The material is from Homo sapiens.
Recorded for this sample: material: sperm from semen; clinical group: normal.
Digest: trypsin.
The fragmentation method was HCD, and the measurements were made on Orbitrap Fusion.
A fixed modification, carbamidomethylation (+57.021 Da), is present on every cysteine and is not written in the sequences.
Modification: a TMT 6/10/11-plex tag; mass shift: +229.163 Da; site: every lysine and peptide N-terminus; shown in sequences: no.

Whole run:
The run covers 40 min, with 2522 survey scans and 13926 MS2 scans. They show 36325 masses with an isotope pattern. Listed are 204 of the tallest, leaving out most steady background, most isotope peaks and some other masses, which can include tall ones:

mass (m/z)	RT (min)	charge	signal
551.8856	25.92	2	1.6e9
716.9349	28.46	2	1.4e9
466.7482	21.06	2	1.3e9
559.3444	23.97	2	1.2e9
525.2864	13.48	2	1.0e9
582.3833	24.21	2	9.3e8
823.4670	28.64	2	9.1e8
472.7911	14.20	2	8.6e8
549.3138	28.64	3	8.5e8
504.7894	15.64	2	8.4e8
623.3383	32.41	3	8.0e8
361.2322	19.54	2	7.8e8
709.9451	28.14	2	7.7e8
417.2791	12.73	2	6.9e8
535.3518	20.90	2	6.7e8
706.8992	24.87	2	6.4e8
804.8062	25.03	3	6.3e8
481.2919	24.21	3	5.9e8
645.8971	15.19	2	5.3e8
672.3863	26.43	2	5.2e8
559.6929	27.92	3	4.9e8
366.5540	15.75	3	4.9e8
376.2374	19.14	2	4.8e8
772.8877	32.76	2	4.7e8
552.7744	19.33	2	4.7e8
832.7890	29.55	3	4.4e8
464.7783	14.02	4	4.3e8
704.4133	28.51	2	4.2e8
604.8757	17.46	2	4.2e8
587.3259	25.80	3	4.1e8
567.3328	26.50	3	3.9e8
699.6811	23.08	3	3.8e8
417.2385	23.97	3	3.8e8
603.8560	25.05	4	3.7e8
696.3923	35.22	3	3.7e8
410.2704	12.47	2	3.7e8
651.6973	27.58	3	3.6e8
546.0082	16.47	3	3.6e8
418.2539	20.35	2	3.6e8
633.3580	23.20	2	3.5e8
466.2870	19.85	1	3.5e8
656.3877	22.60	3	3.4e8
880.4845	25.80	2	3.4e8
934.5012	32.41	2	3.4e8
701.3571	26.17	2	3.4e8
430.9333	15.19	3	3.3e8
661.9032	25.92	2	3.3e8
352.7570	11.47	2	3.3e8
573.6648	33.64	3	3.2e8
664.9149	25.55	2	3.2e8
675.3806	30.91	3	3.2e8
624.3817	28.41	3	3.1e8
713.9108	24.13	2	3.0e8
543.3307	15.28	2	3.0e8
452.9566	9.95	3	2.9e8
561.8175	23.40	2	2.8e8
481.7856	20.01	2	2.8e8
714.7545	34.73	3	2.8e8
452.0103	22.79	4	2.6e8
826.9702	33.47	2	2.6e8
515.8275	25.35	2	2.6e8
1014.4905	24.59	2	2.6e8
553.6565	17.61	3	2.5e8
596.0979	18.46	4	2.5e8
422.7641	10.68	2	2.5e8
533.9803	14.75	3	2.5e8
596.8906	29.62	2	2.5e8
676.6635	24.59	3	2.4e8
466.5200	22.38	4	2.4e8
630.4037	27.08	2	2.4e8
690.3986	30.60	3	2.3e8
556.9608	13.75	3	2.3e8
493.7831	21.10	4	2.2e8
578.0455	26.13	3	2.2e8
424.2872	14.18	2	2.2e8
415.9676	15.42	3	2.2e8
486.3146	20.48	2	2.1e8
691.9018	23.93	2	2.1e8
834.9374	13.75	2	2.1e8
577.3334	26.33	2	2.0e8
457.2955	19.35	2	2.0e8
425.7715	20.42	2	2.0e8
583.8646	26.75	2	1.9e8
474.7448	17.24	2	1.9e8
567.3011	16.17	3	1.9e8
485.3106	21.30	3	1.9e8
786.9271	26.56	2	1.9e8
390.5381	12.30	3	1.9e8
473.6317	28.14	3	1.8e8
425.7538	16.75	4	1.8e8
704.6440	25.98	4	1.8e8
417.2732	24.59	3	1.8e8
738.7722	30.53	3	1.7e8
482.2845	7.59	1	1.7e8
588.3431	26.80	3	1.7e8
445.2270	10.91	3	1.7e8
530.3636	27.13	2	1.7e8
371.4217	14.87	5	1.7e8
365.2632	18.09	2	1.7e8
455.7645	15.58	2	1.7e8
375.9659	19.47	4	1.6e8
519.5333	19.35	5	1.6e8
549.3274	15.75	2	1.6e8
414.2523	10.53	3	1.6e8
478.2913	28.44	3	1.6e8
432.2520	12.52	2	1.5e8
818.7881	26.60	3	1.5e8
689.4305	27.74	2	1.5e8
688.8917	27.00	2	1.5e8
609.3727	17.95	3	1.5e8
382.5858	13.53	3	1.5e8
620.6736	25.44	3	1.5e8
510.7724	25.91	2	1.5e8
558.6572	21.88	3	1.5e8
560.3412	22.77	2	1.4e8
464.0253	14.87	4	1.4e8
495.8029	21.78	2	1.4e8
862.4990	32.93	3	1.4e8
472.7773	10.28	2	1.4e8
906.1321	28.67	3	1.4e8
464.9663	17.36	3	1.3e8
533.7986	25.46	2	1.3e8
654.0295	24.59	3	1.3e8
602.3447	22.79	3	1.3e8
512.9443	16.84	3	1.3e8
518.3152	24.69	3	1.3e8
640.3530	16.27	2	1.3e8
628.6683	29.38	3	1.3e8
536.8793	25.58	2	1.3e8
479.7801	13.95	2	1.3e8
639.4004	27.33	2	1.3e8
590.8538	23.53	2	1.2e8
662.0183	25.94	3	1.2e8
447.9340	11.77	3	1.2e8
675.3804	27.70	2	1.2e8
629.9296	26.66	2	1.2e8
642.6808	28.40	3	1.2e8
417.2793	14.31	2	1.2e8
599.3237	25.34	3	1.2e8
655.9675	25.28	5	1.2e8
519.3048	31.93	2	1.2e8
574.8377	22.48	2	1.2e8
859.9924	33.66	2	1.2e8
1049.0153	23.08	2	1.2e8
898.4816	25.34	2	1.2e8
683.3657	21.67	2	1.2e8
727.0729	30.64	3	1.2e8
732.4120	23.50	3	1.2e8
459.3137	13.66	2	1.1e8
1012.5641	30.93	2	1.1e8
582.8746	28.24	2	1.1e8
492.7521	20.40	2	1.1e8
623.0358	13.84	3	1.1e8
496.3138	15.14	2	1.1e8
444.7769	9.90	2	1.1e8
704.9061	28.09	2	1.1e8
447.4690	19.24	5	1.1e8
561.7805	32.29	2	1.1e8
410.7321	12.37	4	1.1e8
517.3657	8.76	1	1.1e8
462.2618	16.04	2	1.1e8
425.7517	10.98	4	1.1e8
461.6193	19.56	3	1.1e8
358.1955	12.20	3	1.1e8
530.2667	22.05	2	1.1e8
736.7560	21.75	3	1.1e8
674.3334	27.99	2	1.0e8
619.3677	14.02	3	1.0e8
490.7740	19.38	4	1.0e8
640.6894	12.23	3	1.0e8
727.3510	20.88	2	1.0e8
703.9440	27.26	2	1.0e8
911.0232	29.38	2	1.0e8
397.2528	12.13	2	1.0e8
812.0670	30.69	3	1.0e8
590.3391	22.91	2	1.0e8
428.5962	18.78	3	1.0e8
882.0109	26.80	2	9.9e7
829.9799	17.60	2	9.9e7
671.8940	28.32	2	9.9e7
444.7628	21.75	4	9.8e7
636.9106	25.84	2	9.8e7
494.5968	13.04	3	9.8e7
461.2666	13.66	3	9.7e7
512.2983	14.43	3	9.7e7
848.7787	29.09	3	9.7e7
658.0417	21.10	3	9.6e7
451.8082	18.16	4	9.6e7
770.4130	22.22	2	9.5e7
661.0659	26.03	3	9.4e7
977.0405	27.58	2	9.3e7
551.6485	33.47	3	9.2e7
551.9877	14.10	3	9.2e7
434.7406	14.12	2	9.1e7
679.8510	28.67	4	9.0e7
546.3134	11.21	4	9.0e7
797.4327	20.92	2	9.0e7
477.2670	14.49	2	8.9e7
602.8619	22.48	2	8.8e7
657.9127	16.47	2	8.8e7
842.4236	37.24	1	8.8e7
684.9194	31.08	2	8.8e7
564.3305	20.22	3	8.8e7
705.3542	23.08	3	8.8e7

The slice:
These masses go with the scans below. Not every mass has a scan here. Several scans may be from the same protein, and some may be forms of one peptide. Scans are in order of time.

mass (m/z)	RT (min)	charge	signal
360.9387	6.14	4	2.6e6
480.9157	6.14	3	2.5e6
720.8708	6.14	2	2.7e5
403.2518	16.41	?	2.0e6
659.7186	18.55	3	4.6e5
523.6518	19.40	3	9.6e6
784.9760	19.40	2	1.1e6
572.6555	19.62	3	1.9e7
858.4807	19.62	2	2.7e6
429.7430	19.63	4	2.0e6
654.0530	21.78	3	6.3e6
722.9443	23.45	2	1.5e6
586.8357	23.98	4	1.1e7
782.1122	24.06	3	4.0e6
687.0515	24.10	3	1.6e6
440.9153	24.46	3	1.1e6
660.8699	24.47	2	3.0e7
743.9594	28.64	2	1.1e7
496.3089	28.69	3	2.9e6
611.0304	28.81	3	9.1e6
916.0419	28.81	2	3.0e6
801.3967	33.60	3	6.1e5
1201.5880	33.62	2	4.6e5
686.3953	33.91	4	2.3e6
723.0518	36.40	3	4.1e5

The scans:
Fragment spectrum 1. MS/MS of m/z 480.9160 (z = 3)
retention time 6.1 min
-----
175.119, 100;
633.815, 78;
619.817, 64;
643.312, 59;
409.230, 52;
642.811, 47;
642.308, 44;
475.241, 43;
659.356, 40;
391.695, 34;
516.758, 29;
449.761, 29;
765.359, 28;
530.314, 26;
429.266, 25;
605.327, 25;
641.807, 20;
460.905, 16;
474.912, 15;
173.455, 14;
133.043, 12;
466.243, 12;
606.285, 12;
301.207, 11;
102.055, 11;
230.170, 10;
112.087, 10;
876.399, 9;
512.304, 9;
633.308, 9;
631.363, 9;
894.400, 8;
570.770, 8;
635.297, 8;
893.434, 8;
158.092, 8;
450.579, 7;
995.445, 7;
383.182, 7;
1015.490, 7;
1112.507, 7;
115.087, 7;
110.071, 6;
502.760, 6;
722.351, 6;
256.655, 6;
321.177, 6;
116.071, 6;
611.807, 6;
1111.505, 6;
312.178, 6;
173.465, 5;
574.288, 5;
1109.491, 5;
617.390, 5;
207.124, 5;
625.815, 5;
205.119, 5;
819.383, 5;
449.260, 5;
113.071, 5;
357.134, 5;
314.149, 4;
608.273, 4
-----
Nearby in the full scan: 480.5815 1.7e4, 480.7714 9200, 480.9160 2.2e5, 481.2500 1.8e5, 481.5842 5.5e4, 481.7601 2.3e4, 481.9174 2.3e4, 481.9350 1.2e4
Fragment ions:
175.119 y1 +R
312.178 y2 +H
409.230 y3 +P
205.119 y3^2
391.695 y6^2 +CGR
570.770 y9^2 +QTE
301.207 b1 +A
429.266 b2 +Q
530.314 b3 +T
659.356 b4 +E
819.383 b5 +C
516.758 b7^2 +GR
633.815 b9^2 +PH
158.092 y1-NH3
605.327 y5-NH3
765.359 y6-NH3
383.182 y6-NH3^2
894.400 y7-NH3
995.445 y8-NH3
512.304 b3-H2O
1015.490 b7-NH3
631.363 a4
474.912 precursor-H2O^3
475.241 precursor-NH3^3
102.055 E immonium
110.071 H immonium
112.087 R-NH3 immonium
133.043 C(cam) immonium
230.170 cleaved tag
Putative peptide: AQTECGRPHR
Chance of being right: 99%
Protein: Dynein axonemal heavy chain 8 (DNAH8, Q96JB1)

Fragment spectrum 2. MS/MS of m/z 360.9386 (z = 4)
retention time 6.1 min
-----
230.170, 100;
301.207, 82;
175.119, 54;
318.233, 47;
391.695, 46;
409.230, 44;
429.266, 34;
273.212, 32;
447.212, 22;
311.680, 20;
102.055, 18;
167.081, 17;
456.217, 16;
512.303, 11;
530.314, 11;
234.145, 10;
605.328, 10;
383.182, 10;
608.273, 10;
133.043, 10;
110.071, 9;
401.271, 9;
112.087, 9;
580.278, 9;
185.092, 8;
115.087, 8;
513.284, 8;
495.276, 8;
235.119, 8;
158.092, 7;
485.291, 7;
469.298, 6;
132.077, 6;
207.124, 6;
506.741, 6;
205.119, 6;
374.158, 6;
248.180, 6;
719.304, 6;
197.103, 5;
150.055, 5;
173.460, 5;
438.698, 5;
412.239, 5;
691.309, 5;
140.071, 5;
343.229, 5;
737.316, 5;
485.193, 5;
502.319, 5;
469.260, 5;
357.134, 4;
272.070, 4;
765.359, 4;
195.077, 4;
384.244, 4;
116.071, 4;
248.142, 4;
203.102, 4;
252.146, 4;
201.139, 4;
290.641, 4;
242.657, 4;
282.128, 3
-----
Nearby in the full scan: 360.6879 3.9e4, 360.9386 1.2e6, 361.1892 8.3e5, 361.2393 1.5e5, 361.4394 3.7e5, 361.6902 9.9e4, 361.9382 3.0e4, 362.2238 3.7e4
Same neutral mass as scan 1, in a different charge state and at about the same time. Recurring here: scan 1's b1, b2, b3, y1, y3, y3^2 and y6^2.
Fragment ions:
175.119 y1 +R
409.230 y3 +PH
205.119 y3^2
311.680 y5^2 +GR
391.695 y6^2 +C
456.217 y7^2 +E
506.741 y8^2 +T
301.207 b1 +A
429.266 b2 +Q
530.314 b3 +T
158.092 y1-NH3
605.328 y5-NH3
765.359 y6-NH3
383.182 y6-NH3^2
447.212 y7-H2O^2
412.239 b2-NH3
512.303 b3-H2O
513.284 b3-NH3
273.212 a1
401.271 a2
502.319 a3
207.124 internal-PH-CO
235.119 internal-PH
374.158 internal-CGR
102.055 E immonium
110.071 H immonium
112.087 R-NH3 immonium
133.043 C(cam) immonium
230.170 cleaved tag
Putative peptide: AQTECGRPHR
Chance of being right: 99%
Protein: Dynein axonemal heavy chain 8 (DNAH8, Q96JB1)

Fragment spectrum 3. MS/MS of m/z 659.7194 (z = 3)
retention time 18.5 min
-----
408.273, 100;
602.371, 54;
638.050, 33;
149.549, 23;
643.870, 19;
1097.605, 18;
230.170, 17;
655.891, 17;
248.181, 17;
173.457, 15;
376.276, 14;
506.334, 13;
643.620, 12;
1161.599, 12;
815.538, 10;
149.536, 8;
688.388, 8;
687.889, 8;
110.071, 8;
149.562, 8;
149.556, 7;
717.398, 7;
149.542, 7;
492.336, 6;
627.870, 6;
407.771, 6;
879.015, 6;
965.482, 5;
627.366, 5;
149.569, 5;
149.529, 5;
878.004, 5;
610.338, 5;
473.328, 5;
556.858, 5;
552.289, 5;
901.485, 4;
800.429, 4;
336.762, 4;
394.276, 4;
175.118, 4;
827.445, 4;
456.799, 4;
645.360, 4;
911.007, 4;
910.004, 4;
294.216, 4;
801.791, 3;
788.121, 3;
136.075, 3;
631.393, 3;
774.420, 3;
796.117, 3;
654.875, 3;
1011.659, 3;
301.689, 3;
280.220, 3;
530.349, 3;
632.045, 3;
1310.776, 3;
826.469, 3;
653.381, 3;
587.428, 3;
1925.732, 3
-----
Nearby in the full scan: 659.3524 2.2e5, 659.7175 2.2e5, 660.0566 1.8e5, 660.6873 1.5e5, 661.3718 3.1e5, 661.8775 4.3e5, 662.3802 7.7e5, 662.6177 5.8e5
Fragment ions:
376.276 y1 +K
602.371 y3 +PE
301.689 y3^2
717.398 y4 +D
965.482 y6 +TM(ox)
1161.599 y8 +PV
587.428 b1 +K
294.216 b1^2
815.538 b3 +ID
408.273 b3^2
456.799 b4^2 +P
1011.659 b5 +V
506.334 b5^2
556.858 b6^2 +T
687.889 b8^2 +M(ox)D
800.429 y5-CH4SO
901.485 y6-CH4SO
1097.605 y8-CH4SO
1310.776 b8-CH4SO
638.050 precursor-CH4SO^3
653.381 precursor-H2O^3
230.170 cleaved tag
688.388 b8^2+i
Putative peptide: KIDPVTM(ox)DPEK selected as M+1
Chance of being right: 99%
Protein: Dynein axonemal heavy chain 8 (DNAH8, Q96JB1)

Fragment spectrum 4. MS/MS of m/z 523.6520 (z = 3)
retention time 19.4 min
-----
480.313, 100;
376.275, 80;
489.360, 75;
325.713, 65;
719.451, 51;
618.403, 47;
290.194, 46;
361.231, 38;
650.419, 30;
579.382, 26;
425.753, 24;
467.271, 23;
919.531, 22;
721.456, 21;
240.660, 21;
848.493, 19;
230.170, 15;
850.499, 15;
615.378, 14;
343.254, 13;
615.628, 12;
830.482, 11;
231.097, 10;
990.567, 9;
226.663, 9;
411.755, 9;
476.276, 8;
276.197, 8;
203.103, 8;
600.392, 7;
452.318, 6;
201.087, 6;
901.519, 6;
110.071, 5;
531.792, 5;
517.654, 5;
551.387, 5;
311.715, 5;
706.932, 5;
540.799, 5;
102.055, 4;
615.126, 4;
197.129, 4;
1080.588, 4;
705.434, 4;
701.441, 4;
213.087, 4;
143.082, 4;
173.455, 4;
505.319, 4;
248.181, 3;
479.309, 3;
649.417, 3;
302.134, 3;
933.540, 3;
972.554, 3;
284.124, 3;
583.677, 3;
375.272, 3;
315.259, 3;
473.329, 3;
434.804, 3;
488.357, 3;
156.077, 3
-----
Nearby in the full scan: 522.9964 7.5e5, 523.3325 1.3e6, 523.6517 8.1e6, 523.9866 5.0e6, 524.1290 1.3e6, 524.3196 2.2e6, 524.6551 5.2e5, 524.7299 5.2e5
Fragment ions:
376.275 y1 +K
489.360 y2 +I
618.403 y3 +E
719.451 y4 +T
848.493 y5 +E
919.531 y6 +A
990.567 y7 +A
343.254 b1 +L
480.313 b2 +H
240.660 b2^2
579.382 b3 +V
290.194 b3^2
650.419 b4 +A
325.713 b4^2
721.456 b5 +A
361.231 b5^2
850.499 b6 +E
425.753 b6^2
476.276 b7^2 +T
1080.588 b8 +E
540.799 b8^2
600.392 y3-H2O
701.441 y4-H2O
830.482 y5-H2O
901.519 y6-H2O
972.554 y7-H2O
933.540 b7-H2O
467.271 b7-H2O^2
531.792 b8-H2O^2
315.259 a1
452.318 a2
551.387 a3
517.654 precursor-H2O^3
143.082 internal-AA
201.087 internal-AE
203.103 internal-ET-CO
213.087 internal-ET-H2O
231.097 internal-ET
284.124 internal-AET-H2O
302.134 internal-AET
102.055 E immonium
110.071 H immonium
230.170 cleaved tag
Putative peptide: LHVAAETEIK
Chance of being right: 99%
Protein: Dynein axonemal heavy chain 8 (DNAH8, Q96JB1)

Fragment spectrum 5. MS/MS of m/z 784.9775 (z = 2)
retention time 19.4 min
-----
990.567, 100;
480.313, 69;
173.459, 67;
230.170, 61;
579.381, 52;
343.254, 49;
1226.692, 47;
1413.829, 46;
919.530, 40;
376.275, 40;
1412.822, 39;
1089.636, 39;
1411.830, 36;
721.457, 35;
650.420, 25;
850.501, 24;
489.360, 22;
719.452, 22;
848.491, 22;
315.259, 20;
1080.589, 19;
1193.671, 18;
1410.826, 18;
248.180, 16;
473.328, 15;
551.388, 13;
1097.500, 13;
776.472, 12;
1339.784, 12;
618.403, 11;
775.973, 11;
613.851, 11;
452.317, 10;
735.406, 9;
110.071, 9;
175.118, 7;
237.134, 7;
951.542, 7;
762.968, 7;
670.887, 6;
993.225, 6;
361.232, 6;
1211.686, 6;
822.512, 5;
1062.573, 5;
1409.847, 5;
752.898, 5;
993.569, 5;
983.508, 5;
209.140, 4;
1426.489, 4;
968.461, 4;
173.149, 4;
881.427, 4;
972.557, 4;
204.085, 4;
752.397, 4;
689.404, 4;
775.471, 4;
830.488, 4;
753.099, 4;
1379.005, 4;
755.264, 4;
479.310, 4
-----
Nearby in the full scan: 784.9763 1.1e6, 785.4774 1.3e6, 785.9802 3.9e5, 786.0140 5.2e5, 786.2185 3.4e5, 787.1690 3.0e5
Same neutral mass as scan 4, at another charge and at about the same time. The peaks in common include that scan's b8, y1, y2, y3, y4, y5, y6 and y7.
Fragment ions:
376.275 y1 +K
489.360 y2 +I
618.403 y3 +E
719.452 y4 +T
848.491 y5 +E
919.530 y6 +A
990.567 y7 +A
1089.636 y8 +V
1226.692 y9 +H
613.851 y9^2
343.254 b1 +L
480.313 b2 +H
579.381 b3 +V
650.420 b4 +A
721.457 b5 +A
361.232 b5^2
850.501 b6 +E
951.542 b7 +T
1080.589 b8 +E
1193.671 b9 +I
830.488 y5-H2O
972.557 y7-H2O
1062.573 b8-H2O
315.259 a1
452.317 a2
551.388 a3
775.973 precursor-H2O^2
209.140 internal-HV-CO
237.134 internal-HV
110.071 H immonium
230.170 cleaved tag
776.472 precursor-H2O^2+i
Putative peptide: LHVAAETEIK
Chance of being right: 99%
Protein: Dynein axonemal heavy chain 8 (DNAH8, Q96JB1)

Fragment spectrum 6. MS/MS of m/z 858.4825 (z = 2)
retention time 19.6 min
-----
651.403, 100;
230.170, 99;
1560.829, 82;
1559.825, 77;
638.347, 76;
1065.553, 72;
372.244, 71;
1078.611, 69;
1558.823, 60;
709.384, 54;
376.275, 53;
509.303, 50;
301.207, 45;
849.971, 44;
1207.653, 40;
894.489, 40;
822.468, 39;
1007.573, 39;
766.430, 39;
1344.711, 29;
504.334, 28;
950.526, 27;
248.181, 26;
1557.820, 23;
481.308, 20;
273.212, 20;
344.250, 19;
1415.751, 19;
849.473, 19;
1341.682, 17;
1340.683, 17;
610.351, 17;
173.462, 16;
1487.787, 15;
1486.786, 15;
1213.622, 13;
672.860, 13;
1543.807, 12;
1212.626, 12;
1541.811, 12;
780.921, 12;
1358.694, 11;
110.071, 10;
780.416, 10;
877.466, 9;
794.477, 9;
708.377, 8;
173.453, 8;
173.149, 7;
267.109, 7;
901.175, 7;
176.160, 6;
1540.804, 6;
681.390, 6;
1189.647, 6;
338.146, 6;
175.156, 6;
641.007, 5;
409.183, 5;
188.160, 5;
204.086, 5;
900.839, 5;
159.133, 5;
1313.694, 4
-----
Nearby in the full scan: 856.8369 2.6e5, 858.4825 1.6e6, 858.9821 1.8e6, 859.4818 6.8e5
Fragment ions:
376.275 y1 +K
504.334 y2 +Q
651.403 y3 +F
766.430 y4 +D
894.489 y5 +Q
1007.573 y6 +L
1078.611 y7 +A
1207.653 y8 +E
1344.711 y9 +H
672.860 y9^2
1415.751 y10 +A
708.377 y10^2
301.207 b1 +A
372.244 b2 +A
509.303 b3 +H
638.347 b4 +E
709.384 b5 +A
822.468 b6 +L
950.526 b7 +Q
1065.553 b8 +D
1212.626 b9 +F
1340.683 b10 +Q
877.466 y5-NH3
1189.647 y8-H2O
273.212 a1
344.250 a2
481.308 a3
610.351 a4
681.390 a5
794.477 a6
849.473 precursor-H2O^2
849.971 precursor-NH3^2
267.109 internal-HE
338.146 internal-AHE
409.183 internal-AHEA
110.071 H immonium
230.170 cleaved tag
1213.622 b9+i
1341.682 b10+i
Putative peptide: AAHEALQDFQK
Chance of being right: 99%
Protein: Dynein axonemal heavy chain 8 (DNAH8, Q96JB1)

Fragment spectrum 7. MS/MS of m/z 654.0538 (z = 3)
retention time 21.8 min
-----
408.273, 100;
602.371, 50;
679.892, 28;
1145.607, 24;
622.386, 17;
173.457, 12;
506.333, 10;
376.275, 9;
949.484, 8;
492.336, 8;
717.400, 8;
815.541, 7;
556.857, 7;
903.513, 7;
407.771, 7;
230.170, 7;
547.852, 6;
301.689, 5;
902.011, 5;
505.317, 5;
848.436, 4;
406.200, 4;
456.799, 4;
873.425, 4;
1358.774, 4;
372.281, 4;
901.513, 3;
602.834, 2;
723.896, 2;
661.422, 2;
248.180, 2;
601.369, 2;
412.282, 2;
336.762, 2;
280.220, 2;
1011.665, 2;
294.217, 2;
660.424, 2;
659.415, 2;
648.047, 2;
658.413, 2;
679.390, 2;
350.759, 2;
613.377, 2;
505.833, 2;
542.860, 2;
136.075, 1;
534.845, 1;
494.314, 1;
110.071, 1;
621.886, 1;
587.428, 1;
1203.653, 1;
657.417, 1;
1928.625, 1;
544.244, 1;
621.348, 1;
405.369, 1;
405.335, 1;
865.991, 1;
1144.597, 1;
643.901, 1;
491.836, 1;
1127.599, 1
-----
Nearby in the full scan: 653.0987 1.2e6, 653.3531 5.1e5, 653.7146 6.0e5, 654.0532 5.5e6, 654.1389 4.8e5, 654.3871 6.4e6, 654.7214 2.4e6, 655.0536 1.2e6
Fragment ions:
376.275 y1 +K
505.317 y2 +E
602.371 y3 +P
301.689 y3^2
717.400 y4 +D
848.436 y5 +M
949.484 y6 +T
1145.607 y8 +PV
587.428 b1 +K
294.217 b1^2
350.759 b2^2 +I
815.541 b3 +D
408.273 b3^2
456.799 b4^2 +P
1011.665 b5 +V
506.333 b5^2
556.857 b6^2 +T
1358.774 b8 +MD
679.892 b8^2
1127.599 y8-H2O
547.852 b6-H2O^2
613.377 b7-H2O^2
648.047 precursor-H2O^3
544.244 internal-PVTMD
230.170 cleaved tag
Putative peptide: KIDPVTMDPEK
Chance of being right: 99%
Protein: Dynein axonemal heavy chain 8 (DNAH8, Q96JB1)

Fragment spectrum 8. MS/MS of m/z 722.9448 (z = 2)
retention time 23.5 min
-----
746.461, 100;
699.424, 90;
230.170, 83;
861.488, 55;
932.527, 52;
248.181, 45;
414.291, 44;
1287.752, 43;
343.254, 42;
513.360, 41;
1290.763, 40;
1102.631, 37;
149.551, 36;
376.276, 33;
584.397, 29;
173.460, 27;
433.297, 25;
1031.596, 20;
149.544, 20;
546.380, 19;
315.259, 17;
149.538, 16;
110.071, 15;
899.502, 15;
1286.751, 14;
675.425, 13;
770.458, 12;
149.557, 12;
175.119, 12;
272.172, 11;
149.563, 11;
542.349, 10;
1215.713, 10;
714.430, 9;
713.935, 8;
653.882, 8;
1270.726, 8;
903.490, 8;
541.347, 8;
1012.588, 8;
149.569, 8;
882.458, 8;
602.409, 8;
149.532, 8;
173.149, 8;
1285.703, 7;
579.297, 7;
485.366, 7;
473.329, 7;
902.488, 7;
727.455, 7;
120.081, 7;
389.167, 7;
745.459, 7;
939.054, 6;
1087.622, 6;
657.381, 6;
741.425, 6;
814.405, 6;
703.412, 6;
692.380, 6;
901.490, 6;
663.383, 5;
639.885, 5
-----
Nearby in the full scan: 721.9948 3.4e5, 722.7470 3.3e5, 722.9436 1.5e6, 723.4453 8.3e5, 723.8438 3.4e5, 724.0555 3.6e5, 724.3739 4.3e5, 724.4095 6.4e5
Fragment ions:
376.276 y1 +K
433.297 y2 +G
546.380 y3 +L
675.425 y4 +E
746.461 y5 +A
861.488 y6 +N(deam)
932.527 y7 +A
1031.596 y8 +V
1102.631 y9 +A
343.254 b1 +L
414.291 b2 +A
513.360 b3 +V
584.397 b4 +A
699.424 b5 +N(deam)
770.458 b6 +A
899.502 b7 +E
1012.588 b8 +L
315.259 a1
485.366 a3
713.935 precursor-H2O^2
714.430 precursor-NH3^2
230.170 cleaved tag
Putative peptide: LAVAN(deam)AELGK
Chance of being right: 99%
Protein: Dynein axonemal heavy chain 8 (DNAH8, Q96JB1)

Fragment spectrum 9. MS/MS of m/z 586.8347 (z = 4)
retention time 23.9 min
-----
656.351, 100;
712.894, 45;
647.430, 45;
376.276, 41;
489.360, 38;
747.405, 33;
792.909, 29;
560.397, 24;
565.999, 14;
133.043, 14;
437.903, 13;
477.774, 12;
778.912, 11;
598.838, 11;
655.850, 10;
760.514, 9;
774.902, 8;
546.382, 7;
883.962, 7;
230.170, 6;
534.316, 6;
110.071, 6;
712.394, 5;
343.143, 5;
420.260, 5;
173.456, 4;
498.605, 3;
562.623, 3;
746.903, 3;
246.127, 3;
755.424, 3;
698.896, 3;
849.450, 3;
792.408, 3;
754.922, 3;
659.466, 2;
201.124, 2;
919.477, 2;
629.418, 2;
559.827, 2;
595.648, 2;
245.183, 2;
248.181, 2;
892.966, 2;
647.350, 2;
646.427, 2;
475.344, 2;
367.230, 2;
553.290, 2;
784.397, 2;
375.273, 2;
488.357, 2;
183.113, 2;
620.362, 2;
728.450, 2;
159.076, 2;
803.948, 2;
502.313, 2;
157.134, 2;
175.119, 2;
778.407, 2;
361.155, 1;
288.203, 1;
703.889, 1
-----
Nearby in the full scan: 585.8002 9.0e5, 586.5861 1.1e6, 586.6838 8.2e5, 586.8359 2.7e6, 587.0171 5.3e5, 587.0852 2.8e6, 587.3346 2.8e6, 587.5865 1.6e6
Fragment ions:
376.276 y1 +K
489.360 y2 +I
245.183 y2^2
560.397 y3 +A
647.430 y4 +S
760.514 y5 +I
367.230 b1 +H
420.260 b3^2 +KD
477.774 b4^2 +D
534.316 b5^2 +I
598.838 b6^2 +E
656.351 b7^2 +D
437.903 b7^3
712.894 b8^2 +I
792.909 b9^2 +C
849.450 b10^2 +I
892.966 b11^2 +S
595.648 b11^3
629.418 y4-H2O
647.350 b7-H2O^2
703.889 b8-H2O^2
784.397 b9-NH3^2
883.962 b11-H2O^2
919.477 b12-H2O^2
159.076 internal-SA
183.113 internal-IS-H2O
201.124 internal-IS
343.143 internal-CIS-H2O
361.155 internal-CIS
110.071 H immonium
133.043 C(cam) immonium
230.170 cleaved tag
Putative peptide: HKDDIEDICISAIK
Chance of being right: 99%
Protein: Dynein axonemal heavy chain 8 (DNAH8, Q96JB1)

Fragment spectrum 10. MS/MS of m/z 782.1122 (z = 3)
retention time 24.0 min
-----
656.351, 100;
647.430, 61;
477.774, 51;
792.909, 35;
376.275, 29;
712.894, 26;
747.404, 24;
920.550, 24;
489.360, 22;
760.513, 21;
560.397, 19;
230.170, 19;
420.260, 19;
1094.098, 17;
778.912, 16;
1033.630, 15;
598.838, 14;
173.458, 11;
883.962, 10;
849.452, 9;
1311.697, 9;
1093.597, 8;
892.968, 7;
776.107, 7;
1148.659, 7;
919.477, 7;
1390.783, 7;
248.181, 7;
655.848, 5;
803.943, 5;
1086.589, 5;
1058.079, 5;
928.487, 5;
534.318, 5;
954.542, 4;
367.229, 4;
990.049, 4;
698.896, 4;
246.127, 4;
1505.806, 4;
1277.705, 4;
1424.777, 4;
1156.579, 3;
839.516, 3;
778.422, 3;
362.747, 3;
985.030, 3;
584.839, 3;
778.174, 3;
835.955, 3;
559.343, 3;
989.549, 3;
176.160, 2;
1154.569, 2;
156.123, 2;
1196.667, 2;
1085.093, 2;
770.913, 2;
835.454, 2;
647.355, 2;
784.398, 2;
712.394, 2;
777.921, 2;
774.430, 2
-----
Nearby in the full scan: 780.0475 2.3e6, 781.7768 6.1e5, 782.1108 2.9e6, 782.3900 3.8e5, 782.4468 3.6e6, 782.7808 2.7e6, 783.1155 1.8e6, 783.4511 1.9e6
Same neutral mass as scan 9, in a different charge state and at about the same time. Shared peaks include scan 9's b9^2, b10^2, b11^2, y1, y2, y3, y4 and y5.
Fragment ions:
376.275 y1 +K
489.360 y2 +I
560.397 y3 +A
647.430 y4 +S
760.513 y5 +I
920.550 y6 +C
1033.630 y7 +I
1148.659 y8 +D
1277.705 y9 +E
1390.783 y10 +I
1505.806 y11 +D
989.549 y13^2 +KD
367.229 b1 +H
362.747 b2^2 +K
839.516 b3 +D
420.260 b3^2
954.542 b4 +D
477.774 b4^2
534.318 b5^2 +I
1196.667 b6 +E
598.838 b6^2
1311.697 b7 +D
656.351 b7^2
1424.777 b8 +I
712.894 b8^2
792.909 b9^2 +C
849.452 b10^2 +I
892.968 b11^2 +S
928.487 b12^2 +A
985.030 b13^2 +I
784.398 b9-NH3^2
883.962 b11-H2O^2
919.477 b12-H2O^2
776.107 precursor-H2O^3
230.170 cleaved tag
990.049 y13^2+i
Putative peptide: HKDDIEDICISAIK
Chance of being right: 99%
Protein: Dynein axonemal heavy chain 8 (DNAH8, Q96JB1)

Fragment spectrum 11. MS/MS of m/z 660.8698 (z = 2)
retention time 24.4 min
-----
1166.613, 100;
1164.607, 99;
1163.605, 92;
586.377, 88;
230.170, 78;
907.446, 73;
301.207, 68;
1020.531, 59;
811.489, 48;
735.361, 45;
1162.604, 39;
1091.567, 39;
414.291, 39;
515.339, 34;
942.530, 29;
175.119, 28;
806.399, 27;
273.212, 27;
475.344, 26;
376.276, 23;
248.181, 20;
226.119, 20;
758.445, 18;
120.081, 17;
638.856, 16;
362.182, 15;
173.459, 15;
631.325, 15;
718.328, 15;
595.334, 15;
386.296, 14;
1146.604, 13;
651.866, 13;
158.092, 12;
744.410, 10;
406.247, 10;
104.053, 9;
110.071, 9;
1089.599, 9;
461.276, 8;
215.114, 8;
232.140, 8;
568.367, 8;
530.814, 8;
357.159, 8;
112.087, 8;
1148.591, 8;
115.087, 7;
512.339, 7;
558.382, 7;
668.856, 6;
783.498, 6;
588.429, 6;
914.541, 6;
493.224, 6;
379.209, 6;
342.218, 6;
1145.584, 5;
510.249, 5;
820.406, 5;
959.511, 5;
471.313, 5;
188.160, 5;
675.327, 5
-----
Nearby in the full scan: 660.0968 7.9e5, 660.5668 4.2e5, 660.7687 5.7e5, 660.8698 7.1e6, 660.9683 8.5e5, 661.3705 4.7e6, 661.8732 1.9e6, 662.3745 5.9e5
Fragment ions:
175.119 y1 +R
232.140 y2 +G
379.209 y3 +F
510.249 y4 +M
735.361 y6 +PQ
806.399 y7 +A
907.446 y8 +T
1020.531 y9 +I
301.207 b1 +A
414.291 b2 +I
515.339 b3 +T
586.377 b4 +A
811.489 b6 +PQ
942.530 b7 +M
1089.599 b8 +F
158.092 y1-NH3
215.114 y2-NH3
362.182 y3-NH3
493.224 y4-NH3
718.328 y6-NH3
568.367 b4-H2O
273.212 a1
386.296 a2
558.382 a4
783.498 a6
651.866 precursor-H2O^2
226.119 internal-PQ
357.159 internal-PQM
104.053 M immonium
112.087 R-NH3 immonium
120.081 F immonium
230.170 cleaved tag
Putative peptide: AITAPQMFGR
Chance of being right: 99%
Protein: Dynein axonemal heavy chain 8 (DNAH8, Q96JB1) (or a close relative)

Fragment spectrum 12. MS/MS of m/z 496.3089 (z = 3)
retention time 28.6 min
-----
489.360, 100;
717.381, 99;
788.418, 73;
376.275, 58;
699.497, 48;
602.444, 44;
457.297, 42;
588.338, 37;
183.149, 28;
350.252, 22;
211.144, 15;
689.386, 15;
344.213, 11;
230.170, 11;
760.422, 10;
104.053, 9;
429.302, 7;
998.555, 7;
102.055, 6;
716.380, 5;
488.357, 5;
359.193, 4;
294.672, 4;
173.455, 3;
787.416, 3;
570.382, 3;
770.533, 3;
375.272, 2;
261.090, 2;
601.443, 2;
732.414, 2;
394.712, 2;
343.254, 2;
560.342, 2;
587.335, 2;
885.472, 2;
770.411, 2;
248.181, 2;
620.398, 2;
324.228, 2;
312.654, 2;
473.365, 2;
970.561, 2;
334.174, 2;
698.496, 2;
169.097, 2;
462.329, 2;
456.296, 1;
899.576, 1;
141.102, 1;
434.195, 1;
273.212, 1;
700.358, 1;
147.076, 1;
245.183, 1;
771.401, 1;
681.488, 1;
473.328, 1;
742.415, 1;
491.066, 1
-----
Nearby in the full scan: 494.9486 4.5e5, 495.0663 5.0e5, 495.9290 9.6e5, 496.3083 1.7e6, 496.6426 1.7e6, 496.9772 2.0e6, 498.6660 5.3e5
Fragment ions:
376.275 y1 +K
489.360 y2 +L
245.183 y2^2
602.444 y3 +L
699.497 y4 +P
350.252 y4^2
770.533 y5 +A
899.576 y6 +E
344.213 b1 +N
457.297 b2 +I
588.338 b3 +M
717.381 b4 +E
788.418 b5 +A
885.472 b6 +P
998.555 b7 +L
681.488 y4-H2O
700.358 b4-NH3
770.411 b5-H2O
429.302 a2
560.342 a3
689.386 a4
760.422 a5
970.561 a7
141.102 internal-AP-CO
169.097 internal-AP
183.149 internal-PL-CO
211.144 internal-PL
261.090 internal-ME
324.228 internal-PLL
102.055 E immonium
104.053 M immonium
230.170 cleaved tag
Putative peptide: NIMEAPLLK
Chance of being right: 99%
Protein: Dynein axonemal heavy chain 8 (DNAH8, Q96JB1) (or a close relative)

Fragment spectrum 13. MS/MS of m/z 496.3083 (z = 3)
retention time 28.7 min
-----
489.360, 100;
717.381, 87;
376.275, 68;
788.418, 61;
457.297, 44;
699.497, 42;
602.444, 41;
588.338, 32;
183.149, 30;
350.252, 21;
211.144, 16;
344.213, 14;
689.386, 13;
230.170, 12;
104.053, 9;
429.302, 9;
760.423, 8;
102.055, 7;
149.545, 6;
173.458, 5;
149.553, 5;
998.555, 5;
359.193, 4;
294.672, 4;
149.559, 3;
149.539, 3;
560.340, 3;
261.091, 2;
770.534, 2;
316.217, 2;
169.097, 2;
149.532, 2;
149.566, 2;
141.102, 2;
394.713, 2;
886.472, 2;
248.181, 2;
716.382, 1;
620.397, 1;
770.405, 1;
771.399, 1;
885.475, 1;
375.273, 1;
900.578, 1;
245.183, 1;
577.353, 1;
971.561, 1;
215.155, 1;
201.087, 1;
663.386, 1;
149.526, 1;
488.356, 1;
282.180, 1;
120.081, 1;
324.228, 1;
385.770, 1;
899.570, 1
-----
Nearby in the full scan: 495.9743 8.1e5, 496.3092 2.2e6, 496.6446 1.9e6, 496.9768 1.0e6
The same precursor as scan 12 and at about the same time. The peaks in common include scan 12's y1, y2, y2^2, y3, y4, y4^2, y5 and y6.
Fragment ions:
376.275 y1 +K
489.360 y2 +L
245.183 y2^2
602.444 y3 +L
699.497 y4 +P
350.252 y4^2
770.534 y5 +A
385.770 y5^2
899.570 y6 +E
344.213 b1 +N
457.297 b2 +I
588.338 b3 +M
717.381 b4 +E
788.418 b5 +A
885.475 b6 +P
998.555 b7 +L
770.405 b5-H2O
316.217 a1
429.302 a2
560.340 a3
689.386 a4
760.423 a5
141.102 internal-AP-CO
169.097 internal-AP
183.149 internal-PL-CO
201.087 internal-EA
211.144 internal-PL
261.091 internal-ME
282.180 internal-APL
324.228 internal-PLL
102.055 E immonium
104.053 M immonium
230.170 cleaved tag
Putative peptide: NIMEAPLLK
Chance of being right: 99%
Protein: Dynein axonemal heavy chain 8 (DNAH8, Q96JB1) (or a close relative)

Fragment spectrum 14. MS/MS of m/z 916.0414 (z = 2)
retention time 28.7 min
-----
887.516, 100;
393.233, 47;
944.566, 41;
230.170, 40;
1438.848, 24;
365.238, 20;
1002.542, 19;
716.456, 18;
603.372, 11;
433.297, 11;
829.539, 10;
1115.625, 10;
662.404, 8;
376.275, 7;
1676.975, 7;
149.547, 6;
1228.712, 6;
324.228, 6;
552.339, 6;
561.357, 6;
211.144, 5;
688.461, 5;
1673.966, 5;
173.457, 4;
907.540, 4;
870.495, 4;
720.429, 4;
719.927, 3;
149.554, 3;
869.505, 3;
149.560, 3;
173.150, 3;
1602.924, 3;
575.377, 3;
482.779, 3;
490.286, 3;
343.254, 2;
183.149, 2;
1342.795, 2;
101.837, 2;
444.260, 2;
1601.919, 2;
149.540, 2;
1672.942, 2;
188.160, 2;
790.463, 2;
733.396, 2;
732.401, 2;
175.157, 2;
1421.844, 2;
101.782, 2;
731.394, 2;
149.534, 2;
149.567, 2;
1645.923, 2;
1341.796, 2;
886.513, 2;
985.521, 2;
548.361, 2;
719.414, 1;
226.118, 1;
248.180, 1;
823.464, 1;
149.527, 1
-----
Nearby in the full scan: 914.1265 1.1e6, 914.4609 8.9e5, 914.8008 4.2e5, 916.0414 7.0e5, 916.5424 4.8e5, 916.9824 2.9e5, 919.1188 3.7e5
Fragment ions:
376.275 y1 +K
433.297 y2 +G
561.357 y3 +Q
662.404 y4 +T
790.463 y5 +Q
887.516 y6 +P
444.260 y6^2
1002.542 y7 +D
1115.625 y8 +I
1228.712 y9 +L
1341.796 y10 +L
1438.848 y11 +P
719.927 y11^2
393.233 b1 +Y
490.286 b2 +P
603.372 b3 +L
716.456 b4 +L
829.539 b5 +I
944.566 b6 +D
869.505 y6-H2O
870.495 y6-NH3
985.521 y7-NH3
365.238 a1
575.377 a3
688.461 a4
183.149 internal-PL-CO
211.144 internal-PL
226.118 internal-PQ
324.228 internal-PLL
552.339 internal-PLLID
230.170 cleaved tag
720.429 y11^2+i
1342.795 y10+i
Putative peptide: YPLLIDPQTQGK
Chance of being right: 99%
Protein: Dynein axonemal heavy chain 8 (DNAH8, Q96JB1) (or a close relative)

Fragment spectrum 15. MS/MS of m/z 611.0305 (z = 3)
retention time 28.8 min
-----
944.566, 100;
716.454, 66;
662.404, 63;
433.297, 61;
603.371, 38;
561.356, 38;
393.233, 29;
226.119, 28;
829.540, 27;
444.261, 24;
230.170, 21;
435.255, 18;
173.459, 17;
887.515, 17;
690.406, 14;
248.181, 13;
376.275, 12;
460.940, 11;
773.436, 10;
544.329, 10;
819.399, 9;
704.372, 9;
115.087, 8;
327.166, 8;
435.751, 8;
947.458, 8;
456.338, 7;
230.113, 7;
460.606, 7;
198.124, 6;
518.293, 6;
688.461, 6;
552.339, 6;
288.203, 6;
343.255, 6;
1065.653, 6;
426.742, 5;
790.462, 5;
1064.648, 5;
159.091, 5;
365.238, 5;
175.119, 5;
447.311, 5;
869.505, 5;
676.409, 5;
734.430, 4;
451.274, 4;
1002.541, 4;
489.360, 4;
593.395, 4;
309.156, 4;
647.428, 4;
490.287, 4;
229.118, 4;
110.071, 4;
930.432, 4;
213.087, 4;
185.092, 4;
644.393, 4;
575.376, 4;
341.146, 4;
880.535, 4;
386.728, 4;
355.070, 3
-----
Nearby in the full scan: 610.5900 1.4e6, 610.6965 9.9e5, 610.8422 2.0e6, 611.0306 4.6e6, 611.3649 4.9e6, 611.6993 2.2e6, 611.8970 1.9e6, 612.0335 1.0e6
Same neutral mass as scan 14, in a different charge state and at about the same time. Shared peaks include scan 14's y1, y2, y3, y4, y5, y6, y6^2 and y7.
Fragment ions:
376.275 y1 +K
433.297 y2 +G
561.356 y3 +Q
662.404 y4 +T
790.462 y5 +Q
887.515 y6 +P
444.261 y6^2
1002.541 y7 +D
393.233 b1 +Y
490.287 b2 +P
603.371 b3 +L
716.454 b4 +L
829.540 b5 +I
944.566 b6 +D
544.329 y3-NH3
644.393 y4-H2O
773.436 y5-NH3
386.728 y5-H2O^2
869.505 y6-H2O
435.255 y6-H2O^2
435.751 y6-NH3^2
365.238 a1
575.376 a3
688.461 a4
185.092 internal-DP-CO
198.124 internal-PQ-CO
213.087 internal-DP
226.119 internal-PQ
229.118 internal-ID
230.113 internal-QT
309.156 internal-PQT-H2O
327.166 internal-PQT
341.146 internal-DPQ
552.339 internal-PLLID
230.170 cleaved tag
Putative peptide: YPLLIDPQTQGK
Chance of being right: 99%
Protein: Dynein axonemal heavy chain 8 (DNAH8, Q96JB1) (or a close relative)

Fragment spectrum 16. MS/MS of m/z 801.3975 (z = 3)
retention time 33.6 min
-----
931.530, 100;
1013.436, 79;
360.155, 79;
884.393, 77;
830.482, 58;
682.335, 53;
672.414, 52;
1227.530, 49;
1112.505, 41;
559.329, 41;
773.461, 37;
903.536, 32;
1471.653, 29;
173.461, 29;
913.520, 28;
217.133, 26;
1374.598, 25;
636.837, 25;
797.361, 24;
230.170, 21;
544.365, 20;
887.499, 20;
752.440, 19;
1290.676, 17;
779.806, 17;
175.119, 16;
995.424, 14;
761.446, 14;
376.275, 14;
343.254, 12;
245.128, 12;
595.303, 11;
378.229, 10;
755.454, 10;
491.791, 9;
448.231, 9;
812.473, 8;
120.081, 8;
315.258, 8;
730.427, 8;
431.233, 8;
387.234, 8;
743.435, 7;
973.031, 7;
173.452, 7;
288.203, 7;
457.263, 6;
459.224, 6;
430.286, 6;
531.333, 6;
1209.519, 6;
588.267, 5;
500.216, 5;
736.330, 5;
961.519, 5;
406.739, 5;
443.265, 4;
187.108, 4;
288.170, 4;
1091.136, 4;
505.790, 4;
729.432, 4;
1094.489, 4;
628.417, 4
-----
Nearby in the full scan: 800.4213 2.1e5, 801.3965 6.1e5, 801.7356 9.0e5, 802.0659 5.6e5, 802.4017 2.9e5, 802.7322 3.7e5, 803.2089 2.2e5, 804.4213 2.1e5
Fragment ions:
175.119 y1 +R
288.203 y2 +L
448.231 y3 +C
595.303 y4 +F
682.335 y5 +S
797.361 y6 +D
884.393 y7 +S
1013.436 y8 +E
1112.505 y9 +V
1227.530 y10 +D
1374.598 y11 +F
1471.653 y12 +P
736.330 y12^2
343.254 b1 +I
430.286 b2 +S
559.329 b3 +E
672.414 b4 +L
773.461 b5 +T
830.482 b6 +G
931.530 b7 +T
1290.676 b10 +PFD
995.424 y8-H2O
1094.489 y9-H2O
1209.519 y10-H2O
755.454 b5-H2O
812.473 b6-H2O
913.520 b7-H2O
315.258 a1
531.333 a3
903.536 a7
217.133 internal-PF-CO
245.128 internal-PF
360.155 internal-PFD
459.224 internal-PFDV
588.267 internal-PFDVE
120.081 F immonium
230.170 cleaved tag
Putative peptide: ISELTGTPFDVESDSFCLR
Chance of being right: 99%
Protein: Dynein axonemal heavy chain 8 (DNAH8, Q96JB1)

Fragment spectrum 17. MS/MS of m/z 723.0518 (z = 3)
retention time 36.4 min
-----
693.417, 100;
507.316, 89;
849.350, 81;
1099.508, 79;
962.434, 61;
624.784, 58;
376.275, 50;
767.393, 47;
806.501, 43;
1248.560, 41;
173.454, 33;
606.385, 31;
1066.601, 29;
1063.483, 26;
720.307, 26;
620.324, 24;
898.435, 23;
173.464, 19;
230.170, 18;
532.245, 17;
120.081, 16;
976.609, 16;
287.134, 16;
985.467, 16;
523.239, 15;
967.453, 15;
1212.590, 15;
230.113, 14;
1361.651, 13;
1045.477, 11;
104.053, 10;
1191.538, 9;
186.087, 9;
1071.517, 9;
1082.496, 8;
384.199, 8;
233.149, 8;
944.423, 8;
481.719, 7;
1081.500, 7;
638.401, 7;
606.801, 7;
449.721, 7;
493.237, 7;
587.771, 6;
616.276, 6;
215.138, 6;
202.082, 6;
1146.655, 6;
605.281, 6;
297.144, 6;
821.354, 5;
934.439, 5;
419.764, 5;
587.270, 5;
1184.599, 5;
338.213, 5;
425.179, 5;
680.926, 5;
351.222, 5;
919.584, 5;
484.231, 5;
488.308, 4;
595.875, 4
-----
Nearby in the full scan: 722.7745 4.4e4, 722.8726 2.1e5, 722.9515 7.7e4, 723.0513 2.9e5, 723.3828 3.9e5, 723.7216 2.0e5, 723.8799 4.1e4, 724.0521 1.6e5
Fragment ions:
376.275 y1 +K
507.316 y2 +M
606.385 y3 +V
693.417 y4 +S
806.501 y5 +I
919.584 y6 +L
976.609 y7 +G
605.281 b3 +DEM
720.307 b4 +D
849.350 b5 +E
962.434 b6 +I
1063.483 b7 +T
1191.538 b8 +Q
1248.560 b9 +G
1361.651 b10 +L
587.270 b3-H2O
944.423 b6-H2O
1045.477 b7-H2O
821.354 a5
934.439 a6
186.087 internal-QG
215.138 internal-IT
230.113 internal-TQ
287.134 internal-TQG
104.053 M immonium
230.170 cleaved tag
Putative peptide: DEMDEITQGLISVMK
Chance of being right: 99%
Protein: Dynein axonemal heavy chain 8 (DNAH8, Q96JB1)

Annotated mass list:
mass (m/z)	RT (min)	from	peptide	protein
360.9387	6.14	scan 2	AQTECGRPHR	DNAH8
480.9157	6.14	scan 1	AQTECGRPHR	DNAH8
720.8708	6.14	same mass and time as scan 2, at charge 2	AQTECGRPHR	DNAH8
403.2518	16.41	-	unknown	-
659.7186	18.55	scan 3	KIDPVTM(ox)DPEK selected as M+1	DNAH8
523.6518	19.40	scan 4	LHVAAETEIK	DNAH8
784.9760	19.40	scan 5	LHVAAETEIK	DNAH8
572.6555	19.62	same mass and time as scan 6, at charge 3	AAHEALQDFQK	DNAH8
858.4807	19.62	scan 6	AAHEALQDFQK	DNAH8
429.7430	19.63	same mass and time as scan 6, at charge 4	AAHEALQDFQK	DNAH8
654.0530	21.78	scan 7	KIDPVTMDPEK	DNAH8
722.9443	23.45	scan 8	LAVAN(deam)AELGK	DNAH8
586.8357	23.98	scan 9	HKDDIEDICISAIK	DNAH8
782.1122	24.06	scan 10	HKDDIEDICISAIK	DNAH8
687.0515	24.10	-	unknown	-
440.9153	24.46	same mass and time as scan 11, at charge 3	AITAPQMFGR	DNAH8 (or a close relative)
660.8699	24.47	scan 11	AITAPQMFGR	DNAH8 (or a close relative)
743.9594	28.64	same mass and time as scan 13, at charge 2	NIMEAPLLK	DNAH8 (or a close relative)
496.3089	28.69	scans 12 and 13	NIMEAPLLK	DNAH8 (or a close relative)
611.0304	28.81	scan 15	YPLLIDPQTQGK	DNAH8 (or a close relative)
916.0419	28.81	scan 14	YPLLIDPQTQGK	DNAH8 (or a close relative)
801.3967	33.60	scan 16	ISELTGTPFDVESDSFCLR	DNAH8
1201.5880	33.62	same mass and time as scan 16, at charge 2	ISELTGTPFDVESDSFCLR	DNAH8
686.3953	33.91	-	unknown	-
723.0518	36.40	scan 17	DEMDEITQGLISVMK	DNAH8

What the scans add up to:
- Scans 1, 2, 3, 4, 5, 6, 7, 8, 9, 10, 11, 12, 13, 14, 15, 16 and 17: 11 peptides of Dynein axonemal heavy chain 8 (DNAH8, Q96JB1). These scans cover residues 999-1009, 1365-1406, 2144-2153, 2161-2170, 2907-2921, 3197-3207, 3301-3310, 3465-3476 and 3664-3673 of its 4490 residues. 3 of the peptides could also come from a close relative.